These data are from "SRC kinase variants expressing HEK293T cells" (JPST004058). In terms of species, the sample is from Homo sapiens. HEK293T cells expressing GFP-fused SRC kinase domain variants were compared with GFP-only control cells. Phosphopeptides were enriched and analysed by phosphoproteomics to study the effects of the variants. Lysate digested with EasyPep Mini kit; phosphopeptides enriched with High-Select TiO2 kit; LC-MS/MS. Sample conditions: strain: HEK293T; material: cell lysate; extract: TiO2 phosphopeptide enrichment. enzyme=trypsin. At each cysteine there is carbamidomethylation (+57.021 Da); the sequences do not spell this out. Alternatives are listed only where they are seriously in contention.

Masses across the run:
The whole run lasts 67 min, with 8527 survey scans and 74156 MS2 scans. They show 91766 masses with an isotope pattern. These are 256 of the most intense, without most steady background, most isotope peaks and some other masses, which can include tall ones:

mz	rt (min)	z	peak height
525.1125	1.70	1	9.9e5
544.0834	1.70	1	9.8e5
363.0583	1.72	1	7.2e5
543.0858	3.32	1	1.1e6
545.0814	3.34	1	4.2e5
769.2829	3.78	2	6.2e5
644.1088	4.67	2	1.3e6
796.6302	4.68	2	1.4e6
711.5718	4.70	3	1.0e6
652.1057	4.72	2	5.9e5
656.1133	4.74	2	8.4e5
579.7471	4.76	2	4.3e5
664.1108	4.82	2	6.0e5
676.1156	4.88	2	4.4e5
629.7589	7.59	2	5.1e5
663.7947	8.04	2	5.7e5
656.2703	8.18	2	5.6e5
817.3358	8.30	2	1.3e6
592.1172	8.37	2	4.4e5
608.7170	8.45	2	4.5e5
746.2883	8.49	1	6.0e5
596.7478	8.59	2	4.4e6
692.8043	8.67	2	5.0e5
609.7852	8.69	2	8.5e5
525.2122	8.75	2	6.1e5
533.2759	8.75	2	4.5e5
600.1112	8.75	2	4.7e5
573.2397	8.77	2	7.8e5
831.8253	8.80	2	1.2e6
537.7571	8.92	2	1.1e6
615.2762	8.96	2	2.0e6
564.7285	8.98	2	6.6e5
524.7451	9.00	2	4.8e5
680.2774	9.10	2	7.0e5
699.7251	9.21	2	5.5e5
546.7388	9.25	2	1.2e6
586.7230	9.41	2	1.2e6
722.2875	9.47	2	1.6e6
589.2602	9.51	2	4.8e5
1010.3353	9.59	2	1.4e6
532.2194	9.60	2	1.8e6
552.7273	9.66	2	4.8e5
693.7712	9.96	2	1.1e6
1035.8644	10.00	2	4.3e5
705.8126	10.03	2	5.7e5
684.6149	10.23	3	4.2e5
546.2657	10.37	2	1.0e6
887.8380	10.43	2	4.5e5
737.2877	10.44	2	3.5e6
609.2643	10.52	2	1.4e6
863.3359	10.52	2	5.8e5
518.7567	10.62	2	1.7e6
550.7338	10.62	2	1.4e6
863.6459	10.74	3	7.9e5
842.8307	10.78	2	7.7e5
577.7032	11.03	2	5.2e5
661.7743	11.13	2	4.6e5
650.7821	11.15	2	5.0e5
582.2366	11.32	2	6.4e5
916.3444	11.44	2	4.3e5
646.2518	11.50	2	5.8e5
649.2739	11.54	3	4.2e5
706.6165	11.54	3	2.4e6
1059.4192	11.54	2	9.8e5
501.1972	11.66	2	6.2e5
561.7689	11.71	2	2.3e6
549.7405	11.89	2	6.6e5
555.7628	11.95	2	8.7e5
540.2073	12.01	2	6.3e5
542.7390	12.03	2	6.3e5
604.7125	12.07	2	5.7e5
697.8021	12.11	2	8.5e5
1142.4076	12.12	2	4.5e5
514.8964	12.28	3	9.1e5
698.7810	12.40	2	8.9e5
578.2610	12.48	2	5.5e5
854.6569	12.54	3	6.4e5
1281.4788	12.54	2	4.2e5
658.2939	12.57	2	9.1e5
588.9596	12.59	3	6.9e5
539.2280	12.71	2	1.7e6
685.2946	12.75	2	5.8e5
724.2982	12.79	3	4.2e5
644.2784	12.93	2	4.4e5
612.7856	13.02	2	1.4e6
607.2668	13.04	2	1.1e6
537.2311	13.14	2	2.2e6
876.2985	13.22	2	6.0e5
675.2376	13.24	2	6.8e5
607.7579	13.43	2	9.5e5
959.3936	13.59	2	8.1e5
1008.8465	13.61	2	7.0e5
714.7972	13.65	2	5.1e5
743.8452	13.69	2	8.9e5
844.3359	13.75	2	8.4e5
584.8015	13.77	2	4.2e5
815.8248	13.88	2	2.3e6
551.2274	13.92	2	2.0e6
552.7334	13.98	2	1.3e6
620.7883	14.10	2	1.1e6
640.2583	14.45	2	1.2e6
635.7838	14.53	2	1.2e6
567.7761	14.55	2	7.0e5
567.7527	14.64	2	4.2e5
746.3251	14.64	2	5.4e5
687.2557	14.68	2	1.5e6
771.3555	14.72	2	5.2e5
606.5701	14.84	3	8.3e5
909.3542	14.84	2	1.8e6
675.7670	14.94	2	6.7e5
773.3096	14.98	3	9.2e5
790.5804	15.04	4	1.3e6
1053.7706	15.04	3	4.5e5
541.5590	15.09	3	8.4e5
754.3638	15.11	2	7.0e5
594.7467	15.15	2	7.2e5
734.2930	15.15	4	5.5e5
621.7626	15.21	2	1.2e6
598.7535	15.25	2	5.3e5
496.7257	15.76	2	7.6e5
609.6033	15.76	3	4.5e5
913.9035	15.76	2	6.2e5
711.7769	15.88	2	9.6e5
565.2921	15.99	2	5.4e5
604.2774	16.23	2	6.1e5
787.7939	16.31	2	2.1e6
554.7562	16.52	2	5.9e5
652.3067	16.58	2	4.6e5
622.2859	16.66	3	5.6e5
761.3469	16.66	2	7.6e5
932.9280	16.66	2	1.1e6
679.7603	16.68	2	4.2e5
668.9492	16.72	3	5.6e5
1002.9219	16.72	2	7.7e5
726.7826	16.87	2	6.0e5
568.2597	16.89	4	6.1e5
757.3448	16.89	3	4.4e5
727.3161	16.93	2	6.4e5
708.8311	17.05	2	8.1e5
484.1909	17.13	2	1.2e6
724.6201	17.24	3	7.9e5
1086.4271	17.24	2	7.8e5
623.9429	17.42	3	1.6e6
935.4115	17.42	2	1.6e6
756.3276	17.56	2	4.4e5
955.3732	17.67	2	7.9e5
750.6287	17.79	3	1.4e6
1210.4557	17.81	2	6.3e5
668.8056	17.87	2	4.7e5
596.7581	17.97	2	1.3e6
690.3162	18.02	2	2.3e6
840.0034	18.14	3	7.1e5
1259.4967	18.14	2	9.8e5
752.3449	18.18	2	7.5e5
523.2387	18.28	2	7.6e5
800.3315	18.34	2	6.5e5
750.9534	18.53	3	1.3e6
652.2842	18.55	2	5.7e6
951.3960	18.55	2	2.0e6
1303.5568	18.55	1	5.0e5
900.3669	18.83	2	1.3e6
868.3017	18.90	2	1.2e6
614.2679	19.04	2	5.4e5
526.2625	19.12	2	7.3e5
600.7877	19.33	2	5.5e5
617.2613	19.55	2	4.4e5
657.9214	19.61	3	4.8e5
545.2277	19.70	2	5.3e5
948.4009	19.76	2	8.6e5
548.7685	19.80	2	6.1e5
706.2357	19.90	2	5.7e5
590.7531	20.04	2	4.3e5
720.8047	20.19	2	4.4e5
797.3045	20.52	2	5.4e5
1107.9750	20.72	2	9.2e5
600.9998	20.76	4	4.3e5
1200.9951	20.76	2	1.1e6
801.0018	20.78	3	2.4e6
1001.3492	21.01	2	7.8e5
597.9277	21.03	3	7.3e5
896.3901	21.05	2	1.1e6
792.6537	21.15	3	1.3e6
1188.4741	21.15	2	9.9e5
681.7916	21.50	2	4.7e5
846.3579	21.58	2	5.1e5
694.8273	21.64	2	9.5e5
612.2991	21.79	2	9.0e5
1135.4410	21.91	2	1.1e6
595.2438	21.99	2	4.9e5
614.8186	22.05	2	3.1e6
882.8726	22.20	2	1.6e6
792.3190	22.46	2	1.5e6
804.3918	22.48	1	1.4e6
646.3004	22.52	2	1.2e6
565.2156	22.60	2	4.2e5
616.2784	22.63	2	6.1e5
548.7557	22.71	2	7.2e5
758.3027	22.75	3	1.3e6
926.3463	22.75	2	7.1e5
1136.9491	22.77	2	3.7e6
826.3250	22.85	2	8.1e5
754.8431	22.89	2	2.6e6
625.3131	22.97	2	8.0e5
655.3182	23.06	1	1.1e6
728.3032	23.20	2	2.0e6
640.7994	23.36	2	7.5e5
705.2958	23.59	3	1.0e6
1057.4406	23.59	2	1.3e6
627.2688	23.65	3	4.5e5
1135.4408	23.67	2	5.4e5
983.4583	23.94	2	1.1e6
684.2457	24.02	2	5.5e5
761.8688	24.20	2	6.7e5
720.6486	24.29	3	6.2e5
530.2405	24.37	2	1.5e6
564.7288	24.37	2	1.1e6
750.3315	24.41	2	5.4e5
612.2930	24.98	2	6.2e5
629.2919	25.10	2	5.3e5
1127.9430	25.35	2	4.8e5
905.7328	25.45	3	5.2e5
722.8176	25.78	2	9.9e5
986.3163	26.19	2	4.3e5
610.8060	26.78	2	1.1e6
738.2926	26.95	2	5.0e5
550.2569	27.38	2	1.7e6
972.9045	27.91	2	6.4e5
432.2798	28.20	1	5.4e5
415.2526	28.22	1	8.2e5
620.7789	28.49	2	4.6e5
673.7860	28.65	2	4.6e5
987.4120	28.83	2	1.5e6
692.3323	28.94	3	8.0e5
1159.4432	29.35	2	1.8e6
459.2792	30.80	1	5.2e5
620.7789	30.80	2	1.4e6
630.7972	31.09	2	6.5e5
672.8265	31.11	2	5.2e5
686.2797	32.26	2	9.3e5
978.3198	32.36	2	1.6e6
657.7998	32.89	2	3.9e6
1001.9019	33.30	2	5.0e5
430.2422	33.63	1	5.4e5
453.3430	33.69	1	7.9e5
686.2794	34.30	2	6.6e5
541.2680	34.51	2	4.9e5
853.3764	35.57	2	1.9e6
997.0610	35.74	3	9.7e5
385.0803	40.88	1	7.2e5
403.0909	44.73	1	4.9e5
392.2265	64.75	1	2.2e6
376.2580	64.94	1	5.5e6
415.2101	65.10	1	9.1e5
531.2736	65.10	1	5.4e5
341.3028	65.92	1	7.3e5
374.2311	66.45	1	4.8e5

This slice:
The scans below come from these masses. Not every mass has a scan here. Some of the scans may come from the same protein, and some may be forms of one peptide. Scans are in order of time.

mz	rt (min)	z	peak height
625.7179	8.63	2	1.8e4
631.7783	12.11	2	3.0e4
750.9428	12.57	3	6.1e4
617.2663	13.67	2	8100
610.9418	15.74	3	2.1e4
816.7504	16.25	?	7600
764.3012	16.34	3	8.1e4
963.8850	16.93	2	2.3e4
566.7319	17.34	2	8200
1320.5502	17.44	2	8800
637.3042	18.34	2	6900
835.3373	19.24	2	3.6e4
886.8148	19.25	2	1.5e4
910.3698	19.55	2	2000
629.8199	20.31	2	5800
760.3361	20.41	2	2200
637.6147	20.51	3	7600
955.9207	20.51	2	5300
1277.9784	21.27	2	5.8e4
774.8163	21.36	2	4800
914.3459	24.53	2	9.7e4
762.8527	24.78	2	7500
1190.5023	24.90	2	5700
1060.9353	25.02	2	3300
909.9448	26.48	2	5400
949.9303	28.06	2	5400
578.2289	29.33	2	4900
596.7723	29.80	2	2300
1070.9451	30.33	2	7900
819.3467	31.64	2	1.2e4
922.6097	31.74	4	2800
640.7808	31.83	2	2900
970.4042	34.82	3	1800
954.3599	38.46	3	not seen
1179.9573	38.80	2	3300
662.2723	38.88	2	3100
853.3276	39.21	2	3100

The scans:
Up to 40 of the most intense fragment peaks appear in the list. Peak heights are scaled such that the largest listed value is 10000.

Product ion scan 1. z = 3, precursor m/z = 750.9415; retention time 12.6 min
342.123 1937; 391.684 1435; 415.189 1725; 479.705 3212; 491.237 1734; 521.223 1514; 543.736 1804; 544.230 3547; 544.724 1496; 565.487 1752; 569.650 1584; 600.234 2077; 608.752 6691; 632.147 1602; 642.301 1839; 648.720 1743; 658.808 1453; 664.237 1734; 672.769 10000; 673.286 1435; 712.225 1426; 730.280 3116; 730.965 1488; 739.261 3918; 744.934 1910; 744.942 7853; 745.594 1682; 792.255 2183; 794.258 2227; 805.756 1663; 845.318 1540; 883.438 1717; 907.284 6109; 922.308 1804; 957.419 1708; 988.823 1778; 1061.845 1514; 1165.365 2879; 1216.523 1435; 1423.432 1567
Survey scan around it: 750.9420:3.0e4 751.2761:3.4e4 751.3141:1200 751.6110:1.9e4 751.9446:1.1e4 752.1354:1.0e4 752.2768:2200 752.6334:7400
Peak annotations: y6 792.255; y7 +D 907.284; y9 +EE 1165.365; y11 +EE 1423.432; y11²⁺ 712.225; y17²⁺ 1061.845; b5 642.301; b8 +GEE 957.419; b9²⁺ +E 543.736; b11²⁺ +EE 672.769; b12²⁺ +D 730.280; b14²⁺ +DD 845.318; y15-H2O²⁺ 922.308; precursor-H2O³⁺ 744.942
Sequences that fit:
1. KFNHDGEEEEEDDDY(ph)GSR (very likely)

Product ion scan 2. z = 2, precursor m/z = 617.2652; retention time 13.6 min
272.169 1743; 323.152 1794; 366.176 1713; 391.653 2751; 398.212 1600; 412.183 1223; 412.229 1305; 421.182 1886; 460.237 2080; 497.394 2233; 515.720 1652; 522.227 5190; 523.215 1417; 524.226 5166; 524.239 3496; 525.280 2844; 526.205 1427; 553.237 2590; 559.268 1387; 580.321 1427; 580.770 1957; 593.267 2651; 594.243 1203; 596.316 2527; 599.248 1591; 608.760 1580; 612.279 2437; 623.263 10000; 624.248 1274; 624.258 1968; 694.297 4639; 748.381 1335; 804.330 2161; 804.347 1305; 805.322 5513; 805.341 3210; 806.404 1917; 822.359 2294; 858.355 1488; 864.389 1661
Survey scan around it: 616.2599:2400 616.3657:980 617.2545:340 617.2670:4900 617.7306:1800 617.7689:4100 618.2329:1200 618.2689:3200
Peak annotations: y2 +PR 272.169; y4 +SS(ph) 526.205; y5 +P 623.263; y6 +A 694.297; y7 +Q 822.359; y10²⁺ +PGA 524.239; b5 412.183; y5-H3PO4 525.280; y6-H3PO4 596.316; y7-H2O 804.347; y7-NH3 805.322; y8-H3PO4²⁺ 398.212; y10-NH3²⁺ 515.720; b6-NH3 523.215; b7-H2O 593.267; b10-H3PO4 864.389; precursor-NH3²⁺ 608.760
Sequences that fit:
1. EGPGAQAPSS(ph)PR (very likely)
2. EGPGAQAPS(ph)SPR (long shot)

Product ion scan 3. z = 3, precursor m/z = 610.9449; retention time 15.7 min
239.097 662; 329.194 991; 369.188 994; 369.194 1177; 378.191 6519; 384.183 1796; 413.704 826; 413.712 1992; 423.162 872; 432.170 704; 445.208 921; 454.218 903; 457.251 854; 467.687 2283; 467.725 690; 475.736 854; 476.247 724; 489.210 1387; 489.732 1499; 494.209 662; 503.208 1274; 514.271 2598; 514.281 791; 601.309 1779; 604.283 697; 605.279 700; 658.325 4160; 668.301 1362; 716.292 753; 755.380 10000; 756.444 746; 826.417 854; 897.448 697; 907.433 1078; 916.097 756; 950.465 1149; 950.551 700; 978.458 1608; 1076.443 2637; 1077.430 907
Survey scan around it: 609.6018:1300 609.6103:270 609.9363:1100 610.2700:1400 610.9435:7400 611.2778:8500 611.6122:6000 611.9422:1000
Peak annotations: y3 +PGR 329.194; y5 +GA 457.251; y6 +G 514.271; y7 +S 601.309; y8 +G 658.325; y9 +P 755.380; y9²⁺ 378.191; y10 +A 826.417; y10²⁺ 413.712; y11 +A 897.448; b7²⁺ 432.170; b8²⁺ +A 467.687; b9²⁺ +A 503.208; b10 +A 1076.443; b15²⁺ 716.292; y12-H2O 950.465; y12-H2O²⁺ 475.736; b3-H2O 369.188; b6-H3PO4 668.301; b7-H2O²⁺ 423.162; b9-H3PO4 907.433; b9-H3PO4²⁺ 454.218; b9-H2O²⁺ 494.209; b10-H3PO4 978.458; b10-H3PO4²⁺ 489.732; precursor-NH3³⁺ 605.279
Sequences that fit:
1. TERPDS(ph)PAAAPGSGGAPGR (likely)
2. T(ph)ERPDSPAAAPGSGGAPGR (long shot)

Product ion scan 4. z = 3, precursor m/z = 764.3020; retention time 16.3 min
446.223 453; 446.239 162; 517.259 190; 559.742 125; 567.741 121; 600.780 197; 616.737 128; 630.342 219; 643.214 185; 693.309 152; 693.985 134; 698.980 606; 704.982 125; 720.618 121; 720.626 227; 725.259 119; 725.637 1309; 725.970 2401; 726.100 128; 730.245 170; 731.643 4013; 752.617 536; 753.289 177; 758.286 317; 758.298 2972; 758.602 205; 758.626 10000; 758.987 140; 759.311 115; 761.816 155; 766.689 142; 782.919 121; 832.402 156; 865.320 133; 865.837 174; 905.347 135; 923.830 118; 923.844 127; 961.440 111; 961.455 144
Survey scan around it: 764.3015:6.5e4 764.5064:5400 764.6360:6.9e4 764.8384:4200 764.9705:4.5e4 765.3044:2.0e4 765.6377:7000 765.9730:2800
Peak annotations: y4 446.223; y5 +A 517.259; y6 +L 630.342; y8 +SD 832.402; y9 +E 961.440; b12²⁺ 730.245; b8-H3PO4 865.320; b11-H3PO4²⁺ 616.737; precursor-H3PO4³⁺ 731.643; precursor-H2O³⁺ 758.298; precursor-NH3³⁺ 758.626
Sequences that fit:
1. QRGS(ph)ETGS(ph)ETHESDLAPSDK (long shot)
2. QRGS(ph)ET(ph)GSETHESDLAPSDK (long shot)
3. QRGS(ph)ETGSET(ph)HESDLAPSDK (long shot)
4. QRGSET(ph)GS(ph)ETHESDLAPSDK (long shot)

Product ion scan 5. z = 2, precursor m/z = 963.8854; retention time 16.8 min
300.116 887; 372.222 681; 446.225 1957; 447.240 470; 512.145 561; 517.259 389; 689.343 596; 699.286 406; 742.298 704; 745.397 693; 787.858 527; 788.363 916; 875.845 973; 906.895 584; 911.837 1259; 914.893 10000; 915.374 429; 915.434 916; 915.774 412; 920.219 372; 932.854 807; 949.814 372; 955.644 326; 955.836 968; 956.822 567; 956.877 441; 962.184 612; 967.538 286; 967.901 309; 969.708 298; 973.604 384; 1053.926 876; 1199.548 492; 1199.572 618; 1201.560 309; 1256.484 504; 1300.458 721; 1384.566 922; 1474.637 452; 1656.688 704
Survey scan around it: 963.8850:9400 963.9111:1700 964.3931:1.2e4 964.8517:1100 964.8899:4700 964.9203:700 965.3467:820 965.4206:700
Peak annotations: y4 446.225; y5 +A 517.259; y11 1199.548; b5 512.145; precursor-H3PO4²⁺ 914.893
Sequences that fit:
1. GS(ph)ETGSETHESDLAPSDK (long shot)
2. GSETGS(ph)ETHESDLAPSDK (long shot)
3. GSET(ph)GSETHESDLAPSDK (long shot)
4. GSETGSETHES(ph)DLAPSDK (long shot)

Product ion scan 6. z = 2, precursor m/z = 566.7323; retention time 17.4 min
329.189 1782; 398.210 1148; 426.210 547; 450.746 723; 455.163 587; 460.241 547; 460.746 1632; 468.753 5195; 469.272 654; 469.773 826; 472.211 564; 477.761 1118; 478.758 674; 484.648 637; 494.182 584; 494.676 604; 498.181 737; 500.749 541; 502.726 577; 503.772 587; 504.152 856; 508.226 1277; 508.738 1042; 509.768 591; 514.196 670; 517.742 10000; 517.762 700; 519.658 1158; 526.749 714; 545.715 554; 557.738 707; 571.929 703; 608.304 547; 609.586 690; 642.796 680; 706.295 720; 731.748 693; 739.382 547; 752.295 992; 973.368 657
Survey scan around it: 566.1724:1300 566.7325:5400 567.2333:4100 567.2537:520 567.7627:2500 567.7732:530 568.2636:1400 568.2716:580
Peak annotations: y3 +PGR 329.189; b7-H3PO4 706.295; precursor-H3PO4²⁺ 517.742; precursor-H2O²⁺ 557.738
Sequences that fit:
1. MAEAS(ph)PHPGR (toss-up)

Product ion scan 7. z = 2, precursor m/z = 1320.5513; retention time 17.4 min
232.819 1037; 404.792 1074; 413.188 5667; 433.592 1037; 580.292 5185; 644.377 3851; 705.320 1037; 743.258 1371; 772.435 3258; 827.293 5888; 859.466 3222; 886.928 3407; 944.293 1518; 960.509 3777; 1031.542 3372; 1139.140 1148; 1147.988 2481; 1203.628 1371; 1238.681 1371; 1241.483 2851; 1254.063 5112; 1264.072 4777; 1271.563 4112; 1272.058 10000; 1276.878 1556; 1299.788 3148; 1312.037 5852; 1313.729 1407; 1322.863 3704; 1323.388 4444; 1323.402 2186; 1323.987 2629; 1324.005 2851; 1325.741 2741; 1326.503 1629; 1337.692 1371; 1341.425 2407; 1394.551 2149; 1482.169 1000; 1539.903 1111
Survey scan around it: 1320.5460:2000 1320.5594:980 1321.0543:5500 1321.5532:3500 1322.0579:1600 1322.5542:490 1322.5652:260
Peak annotations: y5 644.377; y6 +Q 772.435; y7 +S 859.466; y8 +T 960.509; y9 +A 1031.542; y11 +TA 1203.628; precursor-H3PO4²⁺ 1271.563; precursor-NH3²⁺ 1312.037; precursor-H3PO4²⁺ 13C 1272.058
Sequences that fit:
1. M(ox)AEESSSSSSSSS(ph)PTAATSQQQQLK (toss-up)
2. M(ox)AEESSSSSSSS(ph)SPTAATSQQQQLK (long shot)
3. M(ox)AEESSSSSSS(ph)SSPTAATSQQQQLK (long shot)
4. M(ox)AEESSSSSS(ph)SSSPTAATSQQQQLK (long shot)

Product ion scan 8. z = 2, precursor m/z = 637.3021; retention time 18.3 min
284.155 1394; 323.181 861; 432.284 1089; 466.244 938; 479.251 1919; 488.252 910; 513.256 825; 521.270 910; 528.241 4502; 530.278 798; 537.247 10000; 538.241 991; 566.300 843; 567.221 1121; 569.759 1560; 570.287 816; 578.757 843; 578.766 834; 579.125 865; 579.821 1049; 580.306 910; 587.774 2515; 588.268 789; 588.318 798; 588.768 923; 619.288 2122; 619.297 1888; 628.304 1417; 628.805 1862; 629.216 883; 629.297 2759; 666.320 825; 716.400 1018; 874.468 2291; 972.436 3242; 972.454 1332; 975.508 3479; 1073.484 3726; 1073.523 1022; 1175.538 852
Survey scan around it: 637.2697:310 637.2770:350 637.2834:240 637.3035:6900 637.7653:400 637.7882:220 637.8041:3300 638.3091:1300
Peak annotations: y4 432.284; y9 972.436; y10 +T 1073.484; y10²⁺ 537.247; y11²⁺ +T 587.774; y7-H3PO4 716.400; y9-H3PO4 874.468; y10-H3PO4 975.508; y10-H3PO4²⁺ 488.252; y10-H2O²⁺ 528.241; y11-H2O²⁺ 578.766; b3-H2O 284.155; precursor-H3PO4²⁺ 588.318; precursor-H2O²⁺ 628.304; precursor-H2O²⁺ 13C 628.805
Sequences that fit:
1. VTTGTS(ph)NTTAIK (likely)
2. VTTGTSNT(ph)TAIK (long shot)
3. VTTGT(ph)SNTTAIK (long shot)

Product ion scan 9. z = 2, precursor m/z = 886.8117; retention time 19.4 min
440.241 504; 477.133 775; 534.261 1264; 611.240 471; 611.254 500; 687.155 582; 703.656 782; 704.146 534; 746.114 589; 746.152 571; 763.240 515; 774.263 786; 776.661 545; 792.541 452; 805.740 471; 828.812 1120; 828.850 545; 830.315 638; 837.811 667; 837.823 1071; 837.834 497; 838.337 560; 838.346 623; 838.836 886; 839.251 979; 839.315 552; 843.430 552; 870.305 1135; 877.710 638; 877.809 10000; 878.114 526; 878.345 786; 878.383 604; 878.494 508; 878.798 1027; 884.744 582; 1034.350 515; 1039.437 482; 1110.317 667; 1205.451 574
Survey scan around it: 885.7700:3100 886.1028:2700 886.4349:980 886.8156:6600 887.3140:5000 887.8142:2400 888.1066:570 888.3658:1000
Peak annotations: y4 534.261; y6 +S(ph)E 830.315; y11 1205.451; b10 1110.317; b8-NH3 839.251; precursor-H3PO4²⁺ 837.823; precursor-H2O²⁺ 877.809
Sequences that fit:
1. ERS(ph)DSGGSSS(ph)EPFDR (long shot)
2. ERS(ph)DSGGS(ph)SSEPFDR (long shot)
3. ERS(ph)DSGGSS(ph)SEPFDR (long shot)
4. ERS(ph)DS(ph)GGSSSEPFDR (long shot)

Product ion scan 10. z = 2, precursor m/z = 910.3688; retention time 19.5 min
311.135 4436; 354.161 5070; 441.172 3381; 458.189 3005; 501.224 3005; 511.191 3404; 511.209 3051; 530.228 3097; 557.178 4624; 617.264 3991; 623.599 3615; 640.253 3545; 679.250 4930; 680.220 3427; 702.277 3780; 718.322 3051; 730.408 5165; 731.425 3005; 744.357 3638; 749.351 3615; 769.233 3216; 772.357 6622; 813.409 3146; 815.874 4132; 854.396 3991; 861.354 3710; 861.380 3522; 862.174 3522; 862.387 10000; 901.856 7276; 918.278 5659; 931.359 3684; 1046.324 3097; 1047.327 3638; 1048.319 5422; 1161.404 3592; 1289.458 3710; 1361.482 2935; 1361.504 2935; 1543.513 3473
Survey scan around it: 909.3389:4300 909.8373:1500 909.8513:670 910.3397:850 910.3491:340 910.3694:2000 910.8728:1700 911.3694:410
Peak annotations: y7 730.408; precursor-H3PO4²⁺ 861.380; precursor-NH3²⁺ 901.856
Sequences that fit:
1. KCS(ph)PGS(ph)PTDPNATLSK (toss-up)
2. KCSPGS(ph)PT(ph)DPNATLSK (long shot)
3. KCS(ph)PGSPT(ph)DPNATLSK (long shot)

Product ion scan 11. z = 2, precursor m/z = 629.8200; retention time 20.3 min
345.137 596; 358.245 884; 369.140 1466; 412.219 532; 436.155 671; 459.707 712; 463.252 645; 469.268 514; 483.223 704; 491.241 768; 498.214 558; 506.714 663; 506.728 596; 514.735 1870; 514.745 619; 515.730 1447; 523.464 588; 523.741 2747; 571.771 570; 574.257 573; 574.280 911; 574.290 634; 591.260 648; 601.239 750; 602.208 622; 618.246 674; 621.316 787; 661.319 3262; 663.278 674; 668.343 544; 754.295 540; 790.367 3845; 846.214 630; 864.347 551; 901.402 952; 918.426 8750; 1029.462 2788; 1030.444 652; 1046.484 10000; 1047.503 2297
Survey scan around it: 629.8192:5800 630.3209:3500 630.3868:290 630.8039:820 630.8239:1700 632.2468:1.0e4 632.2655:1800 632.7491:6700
Peak annotations: y4 574.290; y5 +S 661.319; y6 +E 790.367; y7 +Q 918.426; y7²⁺ 459.707; y8 +Q 1046.484; y8²⁺ 523.741; b4 469.268; y7-NH3 901.402; y8-NH3 1029.462; y8-H2O²⁺ 514.735; y9-NH3²⁺ 571.771; precursor-NH3²⁺ 621.316
Sequences that fit:
1. VIQQESYTYK (near certain)

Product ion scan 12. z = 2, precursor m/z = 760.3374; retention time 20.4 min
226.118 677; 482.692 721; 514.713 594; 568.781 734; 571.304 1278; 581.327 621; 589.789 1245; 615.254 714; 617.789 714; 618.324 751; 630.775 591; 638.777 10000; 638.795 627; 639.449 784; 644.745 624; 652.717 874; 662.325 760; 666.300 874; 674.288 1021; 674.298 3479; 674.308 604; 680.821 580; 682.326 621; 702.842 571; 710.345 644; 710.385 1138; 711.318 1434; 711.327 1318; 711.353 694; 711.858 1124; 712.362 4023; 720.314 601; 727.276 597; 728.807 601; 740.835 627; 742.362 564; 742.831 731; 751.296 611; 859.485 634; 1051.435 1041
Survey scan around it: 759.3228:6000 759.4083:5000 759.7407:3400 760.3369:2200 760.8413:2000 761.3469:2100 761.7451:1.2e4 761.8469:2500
Peak annotations: y6 742.362; y8 +T(ph)Q 1051.435; y10²⁺ +PQ 638.777; y11²⁺ +A 674.298; y10-H3PO4²⁺ 589.789; b3-H2O 226.118; precursor-H3PO4²⁺ 711.353; precursor-H3PO4²⁺ 13C 711.858
Sequences that fit:
1. ATAPQT(ph)QHVSPM(ox)R (toss-up)
2. ATAPQTQHVS(ph)PM(ox)R (long shot)

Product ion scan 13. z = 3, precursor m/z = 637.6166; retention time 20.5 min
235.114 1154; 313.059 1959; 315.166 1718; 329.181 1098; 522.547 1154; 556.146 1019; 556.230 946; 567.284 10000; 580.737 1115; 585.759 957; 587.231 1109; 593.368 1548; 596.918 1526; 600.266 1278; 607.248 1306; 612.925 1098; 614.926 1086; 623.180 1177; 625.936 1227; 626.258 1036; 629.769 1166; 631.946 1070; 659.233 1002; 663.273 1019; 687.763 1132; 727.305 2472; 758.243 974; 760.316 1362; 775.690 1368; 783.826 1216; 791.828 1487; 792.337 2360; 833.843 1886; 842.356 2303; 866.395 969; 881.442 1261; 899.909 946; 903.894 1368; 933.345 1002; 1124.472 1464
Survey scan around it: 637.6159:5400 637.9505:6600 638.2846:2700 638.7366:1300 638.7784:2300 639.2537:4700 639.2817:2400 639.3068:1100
Peak annotations: y5 567.284; y8 +SNI 881.442; y9 +Y(ph) 1124.472; y11²⁺ +NS 663.273; y12²⁺ +Q 727.305; y13²⁺ +E 791.828; y14²⁺ +T 842.356; b3 +NLT 329.181; y3-H2O 315.166; y14-NH3²⁺ 833.843
Sequences that fit:
1. NLTEQNSY(ph)SNIPHEGK (very likely)

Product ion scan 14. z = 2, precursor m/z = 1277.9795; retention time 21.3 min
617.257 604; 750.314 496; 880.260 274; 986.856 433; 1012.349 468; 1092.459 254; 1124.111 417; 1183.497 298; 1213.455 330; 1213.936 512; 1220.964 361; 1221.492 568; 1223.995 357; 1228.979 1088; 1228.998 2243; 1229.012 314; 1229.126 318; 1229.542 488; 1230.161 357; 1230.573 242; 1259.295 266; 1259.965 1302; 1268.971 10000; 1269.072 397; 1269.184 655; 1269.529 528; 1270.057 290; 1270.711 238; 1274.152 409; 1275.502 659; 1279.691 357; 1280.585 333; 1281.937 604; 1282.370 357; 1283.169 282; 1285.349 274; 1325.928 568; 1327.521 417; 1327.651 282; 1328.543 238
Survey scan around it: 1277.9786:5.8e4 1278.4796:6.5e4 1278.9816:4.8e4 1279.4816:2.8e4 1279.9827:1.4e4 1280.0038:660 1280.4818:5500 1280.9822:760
Peak annotations: y7 750.314; y12 1327.521; y21²⁺ 1213.455; b5 617.257; b8 +LS(ph)D 1012.349; b17-H2O²⁺ 986.856; precursor-H3PO4²⁺ 1228.998; precursor-H2O²⁺ 1268.971
Sequences that fit:
1. ERDSELS(ph)DTDSGCCLGQSESDK (toss-up)
2. ERDS(ph)ELSDTDSGCCLGQSESDK (long shot)
3. ERDSELSDT(ph)DSGCCLGQSESDK (long shot)

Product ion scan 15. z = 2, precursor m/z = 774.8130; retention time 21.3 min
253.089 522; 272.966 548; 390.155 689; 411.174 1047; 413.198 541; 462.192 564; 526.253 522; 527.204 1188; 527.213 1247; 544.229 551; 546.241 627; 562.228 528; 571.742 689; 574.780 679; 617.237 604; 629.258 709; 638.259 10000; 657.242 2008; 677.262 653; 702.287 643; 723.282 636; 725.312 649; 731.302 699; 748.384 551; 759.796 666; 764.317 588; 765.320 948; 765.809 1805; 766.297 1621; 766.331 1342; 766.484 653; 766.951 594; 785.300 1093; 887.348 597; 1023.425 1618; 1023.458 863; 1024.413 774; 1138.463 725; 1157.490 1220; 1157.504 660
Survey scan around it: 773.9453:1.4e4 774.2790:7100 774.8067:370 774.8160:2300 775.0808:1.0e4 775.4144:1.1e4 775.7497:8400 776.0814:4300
Peak annotations: y4 562.228; y6 +TT 764.317; y8 +MQ 1023.425; y9 +D 1138.463; y10²⁺ +H 638.259; y11²⁺ +W 731.302; b3 +SWH 411.174; b5 +DM 657.242; b6 +Q 785.300; y10-H2O²⁺ 629.258; b10-NH3²⁺ 571.742; precursor-H2O²⁺ 765.809; precursor-NH3²⁺ 766.297
Sequences that fit:
1. SWHDMQTTTAY(ph)K (near certain)

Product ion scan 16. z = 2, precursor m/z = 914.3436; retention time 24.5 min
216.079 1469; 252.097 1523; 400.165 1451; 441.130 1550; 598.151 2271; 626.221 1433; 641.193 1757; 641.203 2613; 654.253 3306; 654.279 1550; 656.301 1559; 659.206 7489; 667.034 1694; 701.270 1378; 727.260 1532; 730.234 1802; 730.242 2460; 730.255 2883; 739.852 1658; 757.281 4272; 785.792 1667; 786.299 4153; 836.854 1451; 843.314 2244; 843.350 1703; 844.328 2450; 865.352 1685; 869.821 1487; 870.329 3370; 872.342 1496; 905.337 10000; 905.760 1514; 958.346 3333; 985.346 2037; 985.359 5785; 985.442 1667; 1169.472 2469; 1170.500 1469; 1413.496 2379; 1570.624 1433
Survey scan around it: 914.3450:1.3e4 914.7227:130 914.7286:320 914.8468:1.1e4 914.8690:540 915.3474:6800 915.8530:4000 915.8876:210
Peak annotations: y5 654.253; y7 +SE 870.329; y8 +D 985.359; y10 +AL 1169.472; y12²⁺ +TY(ph) 757.281; y13²⁺ +G 785.792; b6 659.206; b7 +A 730.242; b8 +L 843.314; b9 +D 958.346; y15-H2O²⁺ 869.821; b6-H2O 641.193; precursor-H3PO4²⁺ 865.352; precursor-H2O²⁺ 905.337
Sequences that fit:
1. AGEGTY(ph)ALDSESCMEK (very likely)

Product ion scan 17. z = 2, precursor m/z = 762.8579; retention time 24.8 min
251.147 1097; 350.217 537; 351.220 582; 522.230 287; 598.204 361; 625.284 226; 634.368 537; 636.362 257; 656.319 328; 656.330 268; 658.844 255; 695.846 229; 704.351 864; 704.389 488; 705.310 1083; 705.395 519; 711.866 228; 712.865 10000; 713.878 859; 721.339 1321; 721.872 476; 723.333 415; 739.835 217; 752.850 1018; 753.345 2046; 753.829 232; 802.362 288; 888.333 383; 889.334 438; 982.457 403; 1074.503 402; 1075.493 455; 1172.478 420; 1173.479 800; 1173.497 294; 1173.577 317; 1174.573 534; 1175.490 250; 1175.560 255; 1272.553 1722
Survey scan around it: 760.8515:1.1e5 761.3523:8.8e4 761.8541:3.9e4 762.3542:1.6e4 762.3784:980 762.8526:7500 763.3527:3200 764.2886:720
Peak annotations: y5 636.362; b8 888.333; b10-H2O 1173.497; precursor-H2O²⁺ 753.345; precursor-NH3²⁺ 753.829; b8 13C 889.334
Sequences that fit:
1. SGTY(ph)LQGTFRASR as its M+1 isotope (long shot)
2. SGTYLQGT(ph)FRASR as its M+1 isotope (long shot)
3. SGTYLQGTFRAS(ph)R as its M+1 isotope (long shot)
4. S(ph)GTYLQGTFRASR as its M+1 isotope (long shot)

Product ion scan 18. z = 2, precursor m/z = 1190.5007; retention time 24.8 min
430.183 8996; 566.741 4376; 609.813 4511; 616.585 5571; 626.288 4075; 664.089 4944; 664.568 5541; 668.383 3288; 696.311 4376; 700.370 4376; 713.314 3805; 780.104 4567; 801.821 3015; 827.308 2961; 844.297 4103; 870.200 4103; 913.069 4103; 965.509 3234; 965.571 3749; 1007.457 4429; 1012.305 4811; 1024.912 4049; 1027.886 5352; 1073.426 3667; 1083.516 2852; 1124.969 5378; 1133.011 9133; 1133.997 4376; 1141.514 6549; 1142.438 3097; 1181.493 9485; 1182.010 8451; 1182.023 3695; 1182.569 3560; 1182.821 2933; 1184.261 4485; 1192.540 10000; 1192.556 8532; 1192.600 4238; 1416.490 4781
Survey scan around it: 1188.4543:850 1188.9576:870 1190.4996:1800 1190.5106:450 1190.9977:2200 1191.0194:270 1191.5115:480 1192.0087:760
Peak annotations: y7 700.370; y10 +PPA 965.509; b5 626.288; b6 +S 713.314; y13-H3PO4²⁺ 609.813; precursor-H3PO4²⁺ 1141.514; precursor-H2O²⁺ 1181.493; precursor-NH3²⁺ 1182.010
Sequences that fit:
1. EHYPVSS(ph)PSS(ph)PSPPAQPGGVSR (long shot)
2. EHYPVSSPSS(ph)PS(ph)PPAQPGGVSR (long shot)
3. EHYPVSS(ph)PSSPS(ph)PPAQPGGVSR (long shot)
4. EHYPVSSPS(ph)SPS(ph)PPAQPGGVSR (long shot)

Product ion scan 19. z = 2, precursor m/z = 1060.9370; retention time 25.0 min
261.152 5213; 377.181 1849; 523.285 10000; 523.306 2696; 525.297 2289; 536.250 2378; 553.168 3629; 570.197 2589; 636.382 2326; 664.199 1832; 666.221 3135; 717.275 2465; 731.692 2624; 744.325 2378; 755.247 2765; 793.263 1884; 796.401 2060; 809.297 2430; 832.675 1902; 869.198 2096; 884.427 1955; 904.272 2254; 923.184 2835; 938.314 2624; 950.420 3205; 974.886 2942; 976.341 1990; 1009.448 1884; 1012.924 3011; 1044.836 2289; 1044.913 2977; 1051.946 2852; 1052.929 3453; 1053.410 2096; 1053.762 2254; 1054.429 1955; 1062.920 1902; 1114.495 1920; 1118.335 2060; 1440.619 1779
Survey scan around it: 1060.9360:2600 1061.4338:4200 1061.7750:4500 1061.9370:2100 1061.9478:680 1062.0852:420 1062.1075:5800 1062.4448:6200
Peak annotations: y2 +NK 261.152; y4 +YV 523.285; y5 +I 636.382; y6 +C 796.401; y12 1440.619; b4 553.168; b6 +QQ 809.297; b7 +E 938.314; b5-NH3 664.199; precursor-H2O²⁺ 1051.946; int(YVN) 377.181; int(CIYV) 536.250
Sequences that fit:
1. NCDYQQEADNSCIYVNK (near certain)

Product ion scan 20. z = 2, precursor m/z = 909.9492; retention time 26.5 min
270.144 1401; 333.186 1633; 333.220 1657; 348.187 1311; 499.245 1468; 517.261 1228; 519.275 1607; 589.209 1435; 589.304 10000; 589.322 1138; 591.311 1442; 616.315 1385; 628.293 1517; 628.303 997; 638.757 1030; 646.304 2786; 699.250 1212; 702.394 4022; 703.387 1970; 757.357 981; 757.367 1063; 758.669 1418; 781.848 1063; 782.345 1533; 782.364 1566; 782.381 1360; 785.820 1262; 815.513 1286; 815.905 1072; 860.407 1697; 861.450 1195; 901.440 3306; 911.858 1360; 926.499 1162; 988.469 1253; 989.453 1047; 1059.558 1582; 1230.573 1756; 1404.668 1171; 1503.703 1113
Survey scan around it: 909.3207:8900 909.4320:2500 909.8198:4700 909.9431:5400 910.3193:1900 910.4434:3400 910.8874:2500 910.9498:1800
Peak annotations: y3 +SAR 333.186; y6 +AGQ 589.304; y7 +I 702.394; y15²⁺ 815.905; b5 517.261; b6 +E 646.304; b11 1230.573; y9-NH3 926.499; y14-H2O²⁺ 757.367; b3-H2O 270.144; b5-H2O 499.245; b6-H2O 628.293; precursor-NH3²⁺ 901.440
Sequences that fit:
1. TSVQTEDDQLIAGQSAR (very likely)

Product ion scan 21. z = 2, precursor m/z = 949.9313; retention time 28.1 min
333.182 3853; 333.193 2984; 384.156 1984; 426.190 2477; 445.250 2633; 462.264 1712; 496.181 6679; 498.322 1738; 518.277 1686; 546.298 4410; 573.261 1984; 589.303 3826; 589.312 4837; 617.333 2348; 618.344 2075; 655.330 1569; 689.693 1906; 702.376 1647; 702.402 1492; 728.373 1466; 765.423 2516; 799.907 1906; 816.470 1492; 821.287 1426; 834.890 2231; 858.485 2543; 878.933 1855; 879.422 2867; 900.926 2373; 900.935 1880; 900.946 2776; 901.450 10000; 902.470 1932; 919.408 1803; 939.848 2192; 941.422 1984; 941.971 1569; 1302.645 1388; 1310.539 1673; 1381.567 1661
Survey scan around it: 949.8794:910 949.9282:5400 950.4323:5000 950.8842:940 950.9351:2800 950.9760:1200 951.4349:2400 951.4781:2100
Peak annotations: y3 +SAR 333.193; y5 +GQ 518.277; y6 +A 589.303; y7 +I 702.402; y12 1302.645; b11 1310.539; b12 +A 1381.567; precursor-H3PO4²⁺ 900.935; precursor-NH3²⁺ 941.422
Sequences that fit:
1. TSVQT(ph)EDDQLIAGQSAR (toss-up)
2. TS(ph)VQTEDDQLIAGQSAR (long shot)
3. T(ph)SVQTEDDQLIAGQSAR (long shot)

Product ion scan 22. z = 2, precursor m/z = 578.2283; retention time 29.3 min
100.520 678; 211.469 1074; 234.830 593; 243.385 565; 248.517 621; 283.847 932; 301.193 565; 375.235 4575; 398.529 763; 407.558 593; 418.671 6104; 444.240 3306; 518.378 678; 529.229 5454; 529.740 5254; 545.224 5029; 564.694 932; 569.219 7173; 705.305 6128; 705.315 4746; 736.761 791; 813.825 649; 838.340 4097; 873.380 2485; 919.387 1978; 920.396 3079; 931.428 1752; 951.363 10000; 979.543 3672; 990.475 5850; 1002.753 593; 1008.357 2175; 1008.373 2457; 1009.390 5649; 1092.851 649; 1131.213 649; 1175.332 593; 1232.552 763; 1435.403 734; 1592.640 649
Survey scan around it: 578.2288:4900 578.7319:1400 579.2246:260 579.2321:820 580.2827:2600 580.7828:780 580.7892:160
Peak annotations: y3 +SIR 375.235; y5 +SY(ph) 705.305; y6²⁺ +M 418.671; y7 +D 951.363; y8 +G 1008.373; precursor-H2O²⁺ 569.219
Sequences that fit:
1. FGDMSY(ph)SIR (very likely)

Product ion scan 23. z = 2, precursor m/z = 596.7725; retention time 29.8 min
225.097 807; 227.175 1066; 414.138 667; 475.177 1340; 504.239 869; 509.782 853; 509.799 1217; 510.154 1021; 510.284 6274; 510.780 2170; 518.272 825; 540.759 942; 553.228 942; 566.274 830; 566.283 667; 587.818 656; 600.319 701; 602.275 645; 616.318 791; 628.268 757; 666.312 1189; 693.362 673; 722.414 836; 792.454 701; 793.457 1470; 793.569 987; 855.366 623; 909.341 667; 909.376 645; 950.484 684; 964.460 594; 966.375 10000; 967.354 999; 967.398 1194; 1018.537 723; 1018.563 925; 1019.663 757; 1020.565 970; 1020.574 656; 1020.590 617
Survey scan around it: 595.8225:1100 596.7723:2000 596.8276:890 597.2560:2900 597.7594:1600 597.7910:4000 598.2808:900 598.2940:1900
Peak annotations: y5 666.312; y6 +Y(ph) 909.341; y7 +G 966.375; b2 +LI 227.175; b5 +GY(ph)T 628.268; y7-NH3²⁺ 475.177; int(IGY(ph)) 414.138
Sequences that fit:
1. LIGY(ph)TFQDR (near certain)

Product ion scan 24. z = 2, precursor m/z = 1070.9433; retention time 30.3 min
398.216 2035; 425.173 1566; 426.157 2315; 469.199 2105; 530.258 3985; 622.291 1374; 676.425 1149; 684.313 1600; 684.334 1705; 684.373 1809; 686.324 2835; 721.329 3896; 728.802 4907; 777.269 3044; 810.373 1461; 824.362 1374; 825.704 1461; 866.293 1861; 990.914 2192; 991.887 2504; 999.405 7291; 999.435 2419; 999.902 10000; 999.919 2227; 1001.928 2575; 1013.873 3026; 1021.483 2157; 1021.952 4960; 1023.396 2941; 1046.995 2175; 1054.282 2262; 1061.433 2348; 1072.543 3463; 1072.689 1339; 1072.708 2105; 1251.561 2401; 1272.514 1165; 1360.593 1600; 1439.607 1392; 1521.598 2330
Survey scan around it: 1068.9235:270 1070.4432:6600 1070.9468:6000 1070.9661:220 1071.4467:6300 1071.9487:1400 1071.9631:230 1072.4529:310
Peak annotations: y6 721.329; y11 1272.514; y13²⁺ +PS 728.802; y18²⁺ 999.405; b7 684.313; precursor-H2O²⁺ 1061.433; y18²⁺ 13C 999.902
Sequences that fit:
1. AAPWGSNPSPSAES(ph)TQAMDR as its M+1 isotope (toss-up)
2. AAPWGSNPSPS(ph)AESTQAMDR as its M+1 isotope (long shot)

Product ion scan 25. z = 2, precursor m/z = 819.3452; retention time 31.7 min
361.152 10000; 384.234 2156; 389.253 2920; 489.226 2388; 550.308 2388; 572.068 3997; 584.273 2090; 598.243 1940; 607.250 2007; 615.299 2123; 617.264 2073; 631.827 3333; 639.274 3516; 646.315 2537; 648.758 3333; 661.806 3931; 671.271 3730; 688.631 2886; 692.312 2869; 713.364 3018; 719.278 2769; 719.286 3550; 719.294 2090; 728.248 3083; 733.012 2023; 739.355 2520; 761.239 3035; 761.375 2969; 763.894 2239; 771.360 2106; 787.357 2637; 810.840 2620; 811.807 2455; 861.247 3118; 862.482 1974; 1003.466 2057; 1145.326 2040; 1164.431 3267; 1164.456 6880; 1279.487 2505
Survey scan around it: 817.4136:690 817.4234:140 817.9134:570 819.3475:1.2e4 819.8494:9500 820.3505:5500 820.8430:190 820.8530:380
Peak annotations: y6 692.312; y10 1164.456; y11²⁺ +I 639.274; y12²⁺ +C 719.286; b3 +SLC 361.152; precursor-NH3²⁺ 810.840
Sequences that fit:
1. SLCIGATY(ph)DVTDSR (likely)
2. SLCIGAT(ph)YDVTDSR (long shot)

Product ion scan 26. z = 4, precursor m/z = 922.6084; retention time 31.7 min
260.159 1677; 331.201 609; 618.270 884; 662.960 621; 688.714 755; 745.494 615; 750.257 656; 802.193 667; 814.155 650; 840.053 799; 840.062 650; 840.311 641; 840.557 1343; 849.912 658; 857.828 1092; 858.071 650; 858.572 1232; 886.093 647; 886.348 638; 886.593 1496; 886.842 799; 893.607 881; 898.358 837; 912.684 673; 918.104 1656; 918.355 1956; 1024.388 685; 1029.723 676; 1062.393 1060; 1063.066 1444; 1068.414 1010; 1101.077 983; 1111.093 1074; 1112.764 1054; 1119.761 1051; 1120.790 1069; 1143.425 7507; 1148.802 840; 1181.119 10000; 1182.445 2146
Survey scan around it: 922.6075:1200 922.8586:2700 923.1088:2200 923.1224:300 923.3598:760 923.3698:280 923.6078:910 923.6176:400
Peak annotations: y2 +LQ 260.159; y3 +A 331.201; y6 +DDG 618.270; b8 918.355; b27³⁺ 1062.393; b29³⁺ +DG 1119.761; b30³⁺ +A 1143.425; b31³⁺ +L 1181.119; precursor-H2O⁴⁺ 918.104
Sequences that fit:
1. TRDDGDEEGLLTHS(ph)EEELEHS(ph)QDTDADDGALQ (long shot)
2. TRDDGDEEGLLT(ph)HSEEELEHS(ph)QDTDADDGALQ (long shot)
3. TRDDGDEEGLLTHSEEELEHS(ph)QDT(ph)DADDGALQ (long shot)
4. TRDDGDEEGLLT(ph)HS(ph)EEELEHSQDTDADDGALQ (long shot)

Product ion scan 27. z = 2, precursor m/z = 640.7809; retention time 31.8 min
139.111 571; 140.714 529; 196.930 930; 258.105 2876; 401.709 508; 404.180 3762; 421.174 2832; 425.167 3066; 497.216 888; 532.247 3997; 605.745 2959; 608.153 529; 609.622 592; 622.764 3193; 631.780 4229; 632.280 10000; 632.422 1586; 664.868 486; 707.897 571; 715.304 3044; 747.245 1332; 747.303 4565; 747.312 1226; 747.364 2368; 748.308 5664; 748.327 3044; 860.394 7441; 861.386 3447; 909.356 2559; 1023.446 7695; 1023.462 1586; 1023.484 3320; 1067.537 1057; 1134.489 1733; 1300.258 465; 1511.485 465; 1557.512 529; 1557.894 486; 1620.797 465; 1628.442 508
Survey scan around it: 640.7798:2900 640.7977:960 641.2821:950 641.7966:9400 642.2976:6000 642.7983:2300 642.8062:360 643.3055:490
Peak annotations: y4 632.280; y5 +D 747.303; y6 +L 860.394; y7 +Y 1023.462; b2 +QE 258.105; b3 +Y 421.174; y8-H2O 1134.489; precursor-H2O²⁺ 631.780
Sequences that fit:
1. QEYLDTLY(ph)R (near certain)

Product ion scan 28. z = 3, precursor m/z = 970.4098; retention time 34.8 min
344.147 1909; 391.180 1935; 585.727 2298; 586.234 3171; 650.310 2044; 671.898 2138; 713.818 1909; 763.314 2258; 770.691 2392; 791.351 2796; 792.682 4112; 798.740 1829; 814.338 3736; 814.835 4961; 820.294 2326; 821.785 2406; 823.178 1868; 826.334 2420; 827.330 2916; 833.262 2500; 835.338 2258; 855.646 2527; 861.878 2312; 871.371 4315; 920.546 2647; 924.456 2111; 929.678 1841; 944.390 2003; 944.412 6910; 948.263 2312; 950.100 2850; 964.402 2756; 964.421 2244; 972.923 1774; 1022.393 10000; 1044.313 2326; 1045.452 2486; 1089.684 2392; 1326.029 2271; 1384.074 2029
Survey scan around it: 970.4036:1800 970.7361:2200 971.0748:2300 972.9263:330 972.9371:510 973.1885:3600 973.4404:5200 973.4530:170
Peak annotations: y3 +EDK 391.180; y6 +NEE 763.314; y9 +GSD 1022.393; b15²⁺ 814.338; b17²⁺ +LF 944.412; b18²⁺ +G 972.923; b16-H2O²⁺ 861.878; precursor-H2O³⁺ 964.402; int(DDI) 344.147; b15²⁺ 13C 814.835
Sequences that fit:
1. KPATPAEDDEDDDIDLFGSDNEEEDK (toss-up)

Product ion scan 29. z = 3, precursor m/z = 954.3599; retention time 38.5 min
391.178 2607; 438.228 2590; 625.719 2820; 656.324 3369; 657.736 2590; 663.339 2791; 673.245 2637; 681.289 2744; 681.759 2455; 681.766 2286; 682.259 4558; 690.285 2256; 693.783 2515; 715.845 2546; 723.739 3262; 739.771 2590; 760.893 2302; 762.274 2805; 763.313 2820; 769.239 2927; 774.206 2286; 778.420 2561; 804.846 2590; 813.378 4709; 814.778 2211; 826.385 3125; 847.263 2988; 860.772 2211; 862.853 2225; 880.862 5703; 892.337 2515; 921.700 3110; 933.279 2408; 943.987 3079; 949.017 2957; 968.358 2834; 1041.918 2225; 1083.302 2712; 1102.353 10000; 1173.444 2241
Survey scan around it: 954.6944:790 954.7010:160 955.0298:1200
Peak annotations: y3 +EDK 391.178; y6 +NEE 763.313; y9 +GS(ph)D 1102.353; y11²⁺ +LF 681.759; y16²⁺ 968.358; b5 438.228; y11-NH3²⁺ 673.245; y12-H3PO4²⁺ 690.285; precursor-H3PO4³⁺ 921.700
Sequences that fit:
1. PATPAEDDEDDDIDLFGS(ph)DNEEEDK (toss-up)

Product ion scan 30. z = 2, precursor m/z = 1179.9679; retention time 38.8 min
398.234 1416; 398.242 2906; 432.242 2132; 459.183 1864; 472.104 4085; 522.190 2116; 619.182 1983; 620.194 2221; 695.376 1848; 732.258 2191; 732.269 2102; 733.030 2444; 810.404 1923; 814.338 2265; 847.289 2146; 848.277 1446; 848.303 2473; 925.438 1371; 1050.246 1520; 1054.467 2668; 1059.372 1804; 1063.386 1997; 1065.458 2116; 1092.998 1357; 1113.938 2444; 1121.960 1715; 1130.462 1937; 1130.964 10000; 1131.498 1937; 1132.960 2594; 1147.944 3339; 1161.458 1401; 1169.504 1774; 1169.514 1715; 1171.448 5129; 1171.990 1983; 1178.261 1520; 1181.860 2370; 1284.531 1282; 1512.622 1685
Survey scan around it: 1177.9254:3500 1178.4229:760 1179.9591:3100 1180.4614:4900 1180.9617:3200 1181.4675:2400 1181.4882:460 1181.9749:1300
Peak annotations: y4 472.104; y5 +F 619.182; y6 +L 732.258; y7 +D 847.289; b4 398.242; b7 +PAE 695.376; b8 +D 810.404; b9 +D 925.438; b10 +E 1054.467; b11 +D 1169.504; b12 +D 1284.531; b14 +DI 1512.622; b15²⁺ +D 814.338; b20²⁺ 1113.938; precursor-H3PO4²⁺ 1130.964; precursor-NH3²⁺ 1171.448
Sequences that fit:
1. KPATPAEDDEDDDIDLFGS(ph)DN (near certain)

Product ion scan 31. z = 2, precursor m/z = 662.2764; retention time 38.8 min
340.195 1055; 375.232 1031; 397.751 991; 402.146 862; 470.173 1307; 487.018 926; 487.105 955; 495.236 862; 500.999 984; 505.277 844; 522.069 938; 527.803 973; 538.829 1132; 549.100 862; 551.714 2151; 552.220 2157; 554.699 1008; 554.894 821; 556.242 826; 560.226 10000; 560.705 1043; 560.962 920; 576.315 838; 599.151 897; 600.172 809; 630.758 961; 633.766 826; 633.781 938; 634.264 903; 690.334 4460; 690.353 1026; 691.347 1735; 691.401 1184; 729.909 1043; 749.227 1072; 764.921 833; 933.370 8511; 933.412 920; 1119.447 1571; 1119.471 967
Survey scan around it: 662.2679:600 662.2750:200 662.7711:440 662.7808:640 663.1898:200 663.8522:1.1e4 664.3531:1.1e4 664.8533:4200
Peak annotations: y3 +ISR 375.232; y6 +DAE 690.334; y7 +Y(ph) 933.370; y8 +W 1119.447; y8²⁺ 560.226; y9²⁺ +F 633.766; b5 749.227; y8-NH3²⁺ 551.714; y8-NH3²⁺ 13C 552.220; y9²⁺ 13C 634.264
Sequences that fit:
1. GFWY(ph)DAEISR (near certain)

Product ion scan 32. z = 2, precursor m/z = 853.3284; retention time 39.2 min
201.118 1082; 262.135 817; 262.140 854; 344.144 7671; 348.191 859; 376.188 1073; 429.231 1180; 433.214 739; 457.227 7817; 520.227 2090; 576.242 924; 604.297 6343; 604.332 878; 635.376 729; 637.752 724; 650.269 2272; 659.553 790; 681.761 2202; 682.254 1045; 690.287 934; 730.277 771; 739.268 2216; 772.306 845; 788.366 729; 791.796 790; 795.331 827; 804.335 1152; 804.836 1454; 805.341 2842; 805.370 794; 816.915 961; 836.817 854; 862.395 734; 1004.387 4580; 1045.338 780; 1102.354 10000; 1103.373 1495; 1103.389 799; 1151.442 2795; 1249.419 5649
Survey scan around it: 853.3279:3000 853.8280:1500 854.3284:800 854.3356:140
Peak annotations: y2 +DK 262.140; y4 +EE 520.227; y8 1045.338; y9 +G 1102.354; y10 +F 1249.419; y11²⁺ +L 681.761; y12²⁺ +D 739.268; b3 +DID 344.144; b4 +L 457.227; b5 +F 604.297; y9-H3PO4 1004.387; y10-H3PO4 1151.442; y12-H3PO4²⁺ 690.287; y12-H2O²⁺ 730.277; a4 429.231; precursor-H3PO4²⁺ 804.335; int(DLF) 376.188; precursor-H3PO4²⁺ 13C 804.836
Sequences that fit:
1. DIDLFGS(ph)DNEEEDK (near certain)

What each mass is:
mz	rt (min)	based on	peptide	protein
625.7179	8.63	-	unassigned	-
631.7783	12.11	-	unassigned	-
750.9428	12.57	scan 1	KFNHDGEEEEEDDDY(ph)GSR	ZC3H14
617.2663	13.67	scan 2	EGPGAQAPSS(ph)PR (site uncertain)	TXLNA
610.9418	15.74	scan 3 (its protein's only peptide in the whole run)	TERPDS(ph)PAAAPGSGGAPGR (site uncertain)	SALL3 (rests on one peptide)
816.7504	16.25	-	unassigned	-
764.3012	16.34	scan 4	QRGS(ph)ETGS(ph)ETHESDLAPSDK (only a guess)	PRRC2A, if the peptide is right
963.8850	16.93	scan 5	GS(ph)ETGSETHESDLAPSDK (only a guess)	PRRC2A, if the peptide is right
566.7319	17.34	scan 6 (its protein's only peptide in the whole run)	MAEAS(ph)PHPGR (uncertain)	RNF126, if the peptide is right (rests on one peptide)
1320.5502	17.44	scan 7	M(ox)AEESSSSSSSSS(ph)PTAATSQQQQLK (only a guess)	CUL4B, if the peptide is right
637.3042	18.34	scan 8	VTTGTS(ph)NTTAIK (site uncertain)	RBBP5
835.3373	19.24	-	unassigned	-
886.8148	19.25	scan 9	ERS(ph)DSGGSSS(ph)EPFDR (only a guess)	PRRC2A, if the peptide is right
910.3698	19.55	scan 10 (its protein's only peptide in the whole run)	KCS(ph)PGS(ph)PTDPNATLSK (only a guess)	FOXJ2, if the peptide is right (rests on one peptide)
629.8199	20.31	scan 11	VIQQESYTYK	EIF3E
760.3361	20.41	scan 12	ATAPQT(ph)QHVSPM(ox)R (site uncertain)	EEF1D
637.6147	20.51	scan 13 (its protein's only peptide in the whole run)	NLTEQNSY(ph)SNIPHEGK	FAM120A (or a close relative) (rests on one peptide)
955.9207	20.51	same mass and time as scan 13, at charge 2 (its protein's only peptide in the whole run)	NLTEQNSY(ph)SNIPHEGK	FAM120A (or a close relative) (rests on one peptide)
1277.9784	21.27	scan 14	ERDSELS(ph)DTDSGCCLGQSESDK (only a guess)	UHRF1, if the peptide is right
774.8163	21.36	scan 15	SWHDMQTTTAY(ph)K	TPD52L1
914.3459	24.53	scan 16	AGEGTY(ph)ALDSESCMEK	PES1
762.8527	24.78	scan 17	SGTY(ph)LQGTFRASR as its M+1 isotope (only a guess)	DIS3, if the peptide is right
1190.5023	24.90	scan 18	EHYPVSS(ph)PSS(ph)PSPPAQPGGVSR (only a guess)	ANKRD17, if the peptide is right
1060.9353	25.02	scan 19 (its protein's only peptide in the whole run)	NCDYQQEADNSCIYVNK	POLR2I (rests on one peptide)
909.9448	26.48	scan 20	TSVQTEDDQLIAGQSAR	CTNNA1 (or a close relative)
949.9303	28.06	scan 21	TSVQT(ph)EDDQLIAGQSAR (site uncertain)	CTNNA1 (or a close relative)
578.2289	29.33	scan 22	FGDMSY(ph)SIR	TPD52L1
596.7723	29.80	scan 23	LIGY(ph)TFQDR	DROSHA
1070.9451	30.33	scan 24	AAPWGSNPSPSAES(ph)TQAMDR as its M+1 isotope (only a guess)	DOCK7, if the peptide is right
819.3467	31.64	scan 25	SLCIGATY(ph)DVTDSR (site uncertain)	PES1
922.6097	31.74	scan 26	TRDDGDEEGLLTHS(ph)EEELEHS(ph)QDTDADDGALQ (only a guess)	RALY, if the peptide is right
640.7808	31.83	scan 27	QEYLDTLY(ph)R	EIF3E
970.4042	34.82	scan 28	KPATPAEDDEDDDIDLFGSDNEEEDK (uncertain)	EEF1D, if the peptide is right
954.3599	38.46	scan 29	PATPAEDDEDDDIDLFGS(ph)DNEEEDK (only a guess)	EEF1D, if the peptide is right
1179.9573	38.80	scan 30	KPATPAEDDEDDDIDLFGS(ph)DN	EEF1D
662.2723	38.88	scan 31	GFWY(ph)DAEISR	UHRF1
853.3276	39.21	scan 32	DIDLFGS(ph)DNEEEDK	EEF1D

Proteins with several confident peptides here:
- Scans 11 and 27: 2 peptides of Eukaryotic translation initiation factor 3 subunit E (EIF3E, P60228). These scans cover residues 125-133 and 280-289 of its 445 residues.
- Scans 12, 30 and 32: 3 peptides of Elongation factor 1-delta (EEF1D, P29692). These scans cover residues 124-136 and 144-169 of its 281 residues. Scans 28 and 29 may belong here too.
- Scans 15 and 22: 2 peptides of Tumor protein D53 (TPD52L1, Q16890). These scans cover residues 86-97 and 125-133 of its 204 residues.
- Scans 16 and 25: 2 peptides of Pescadillo homolog (PES1, O00541). These scans cover residues 260-275 and 359-372 of its 588 residues.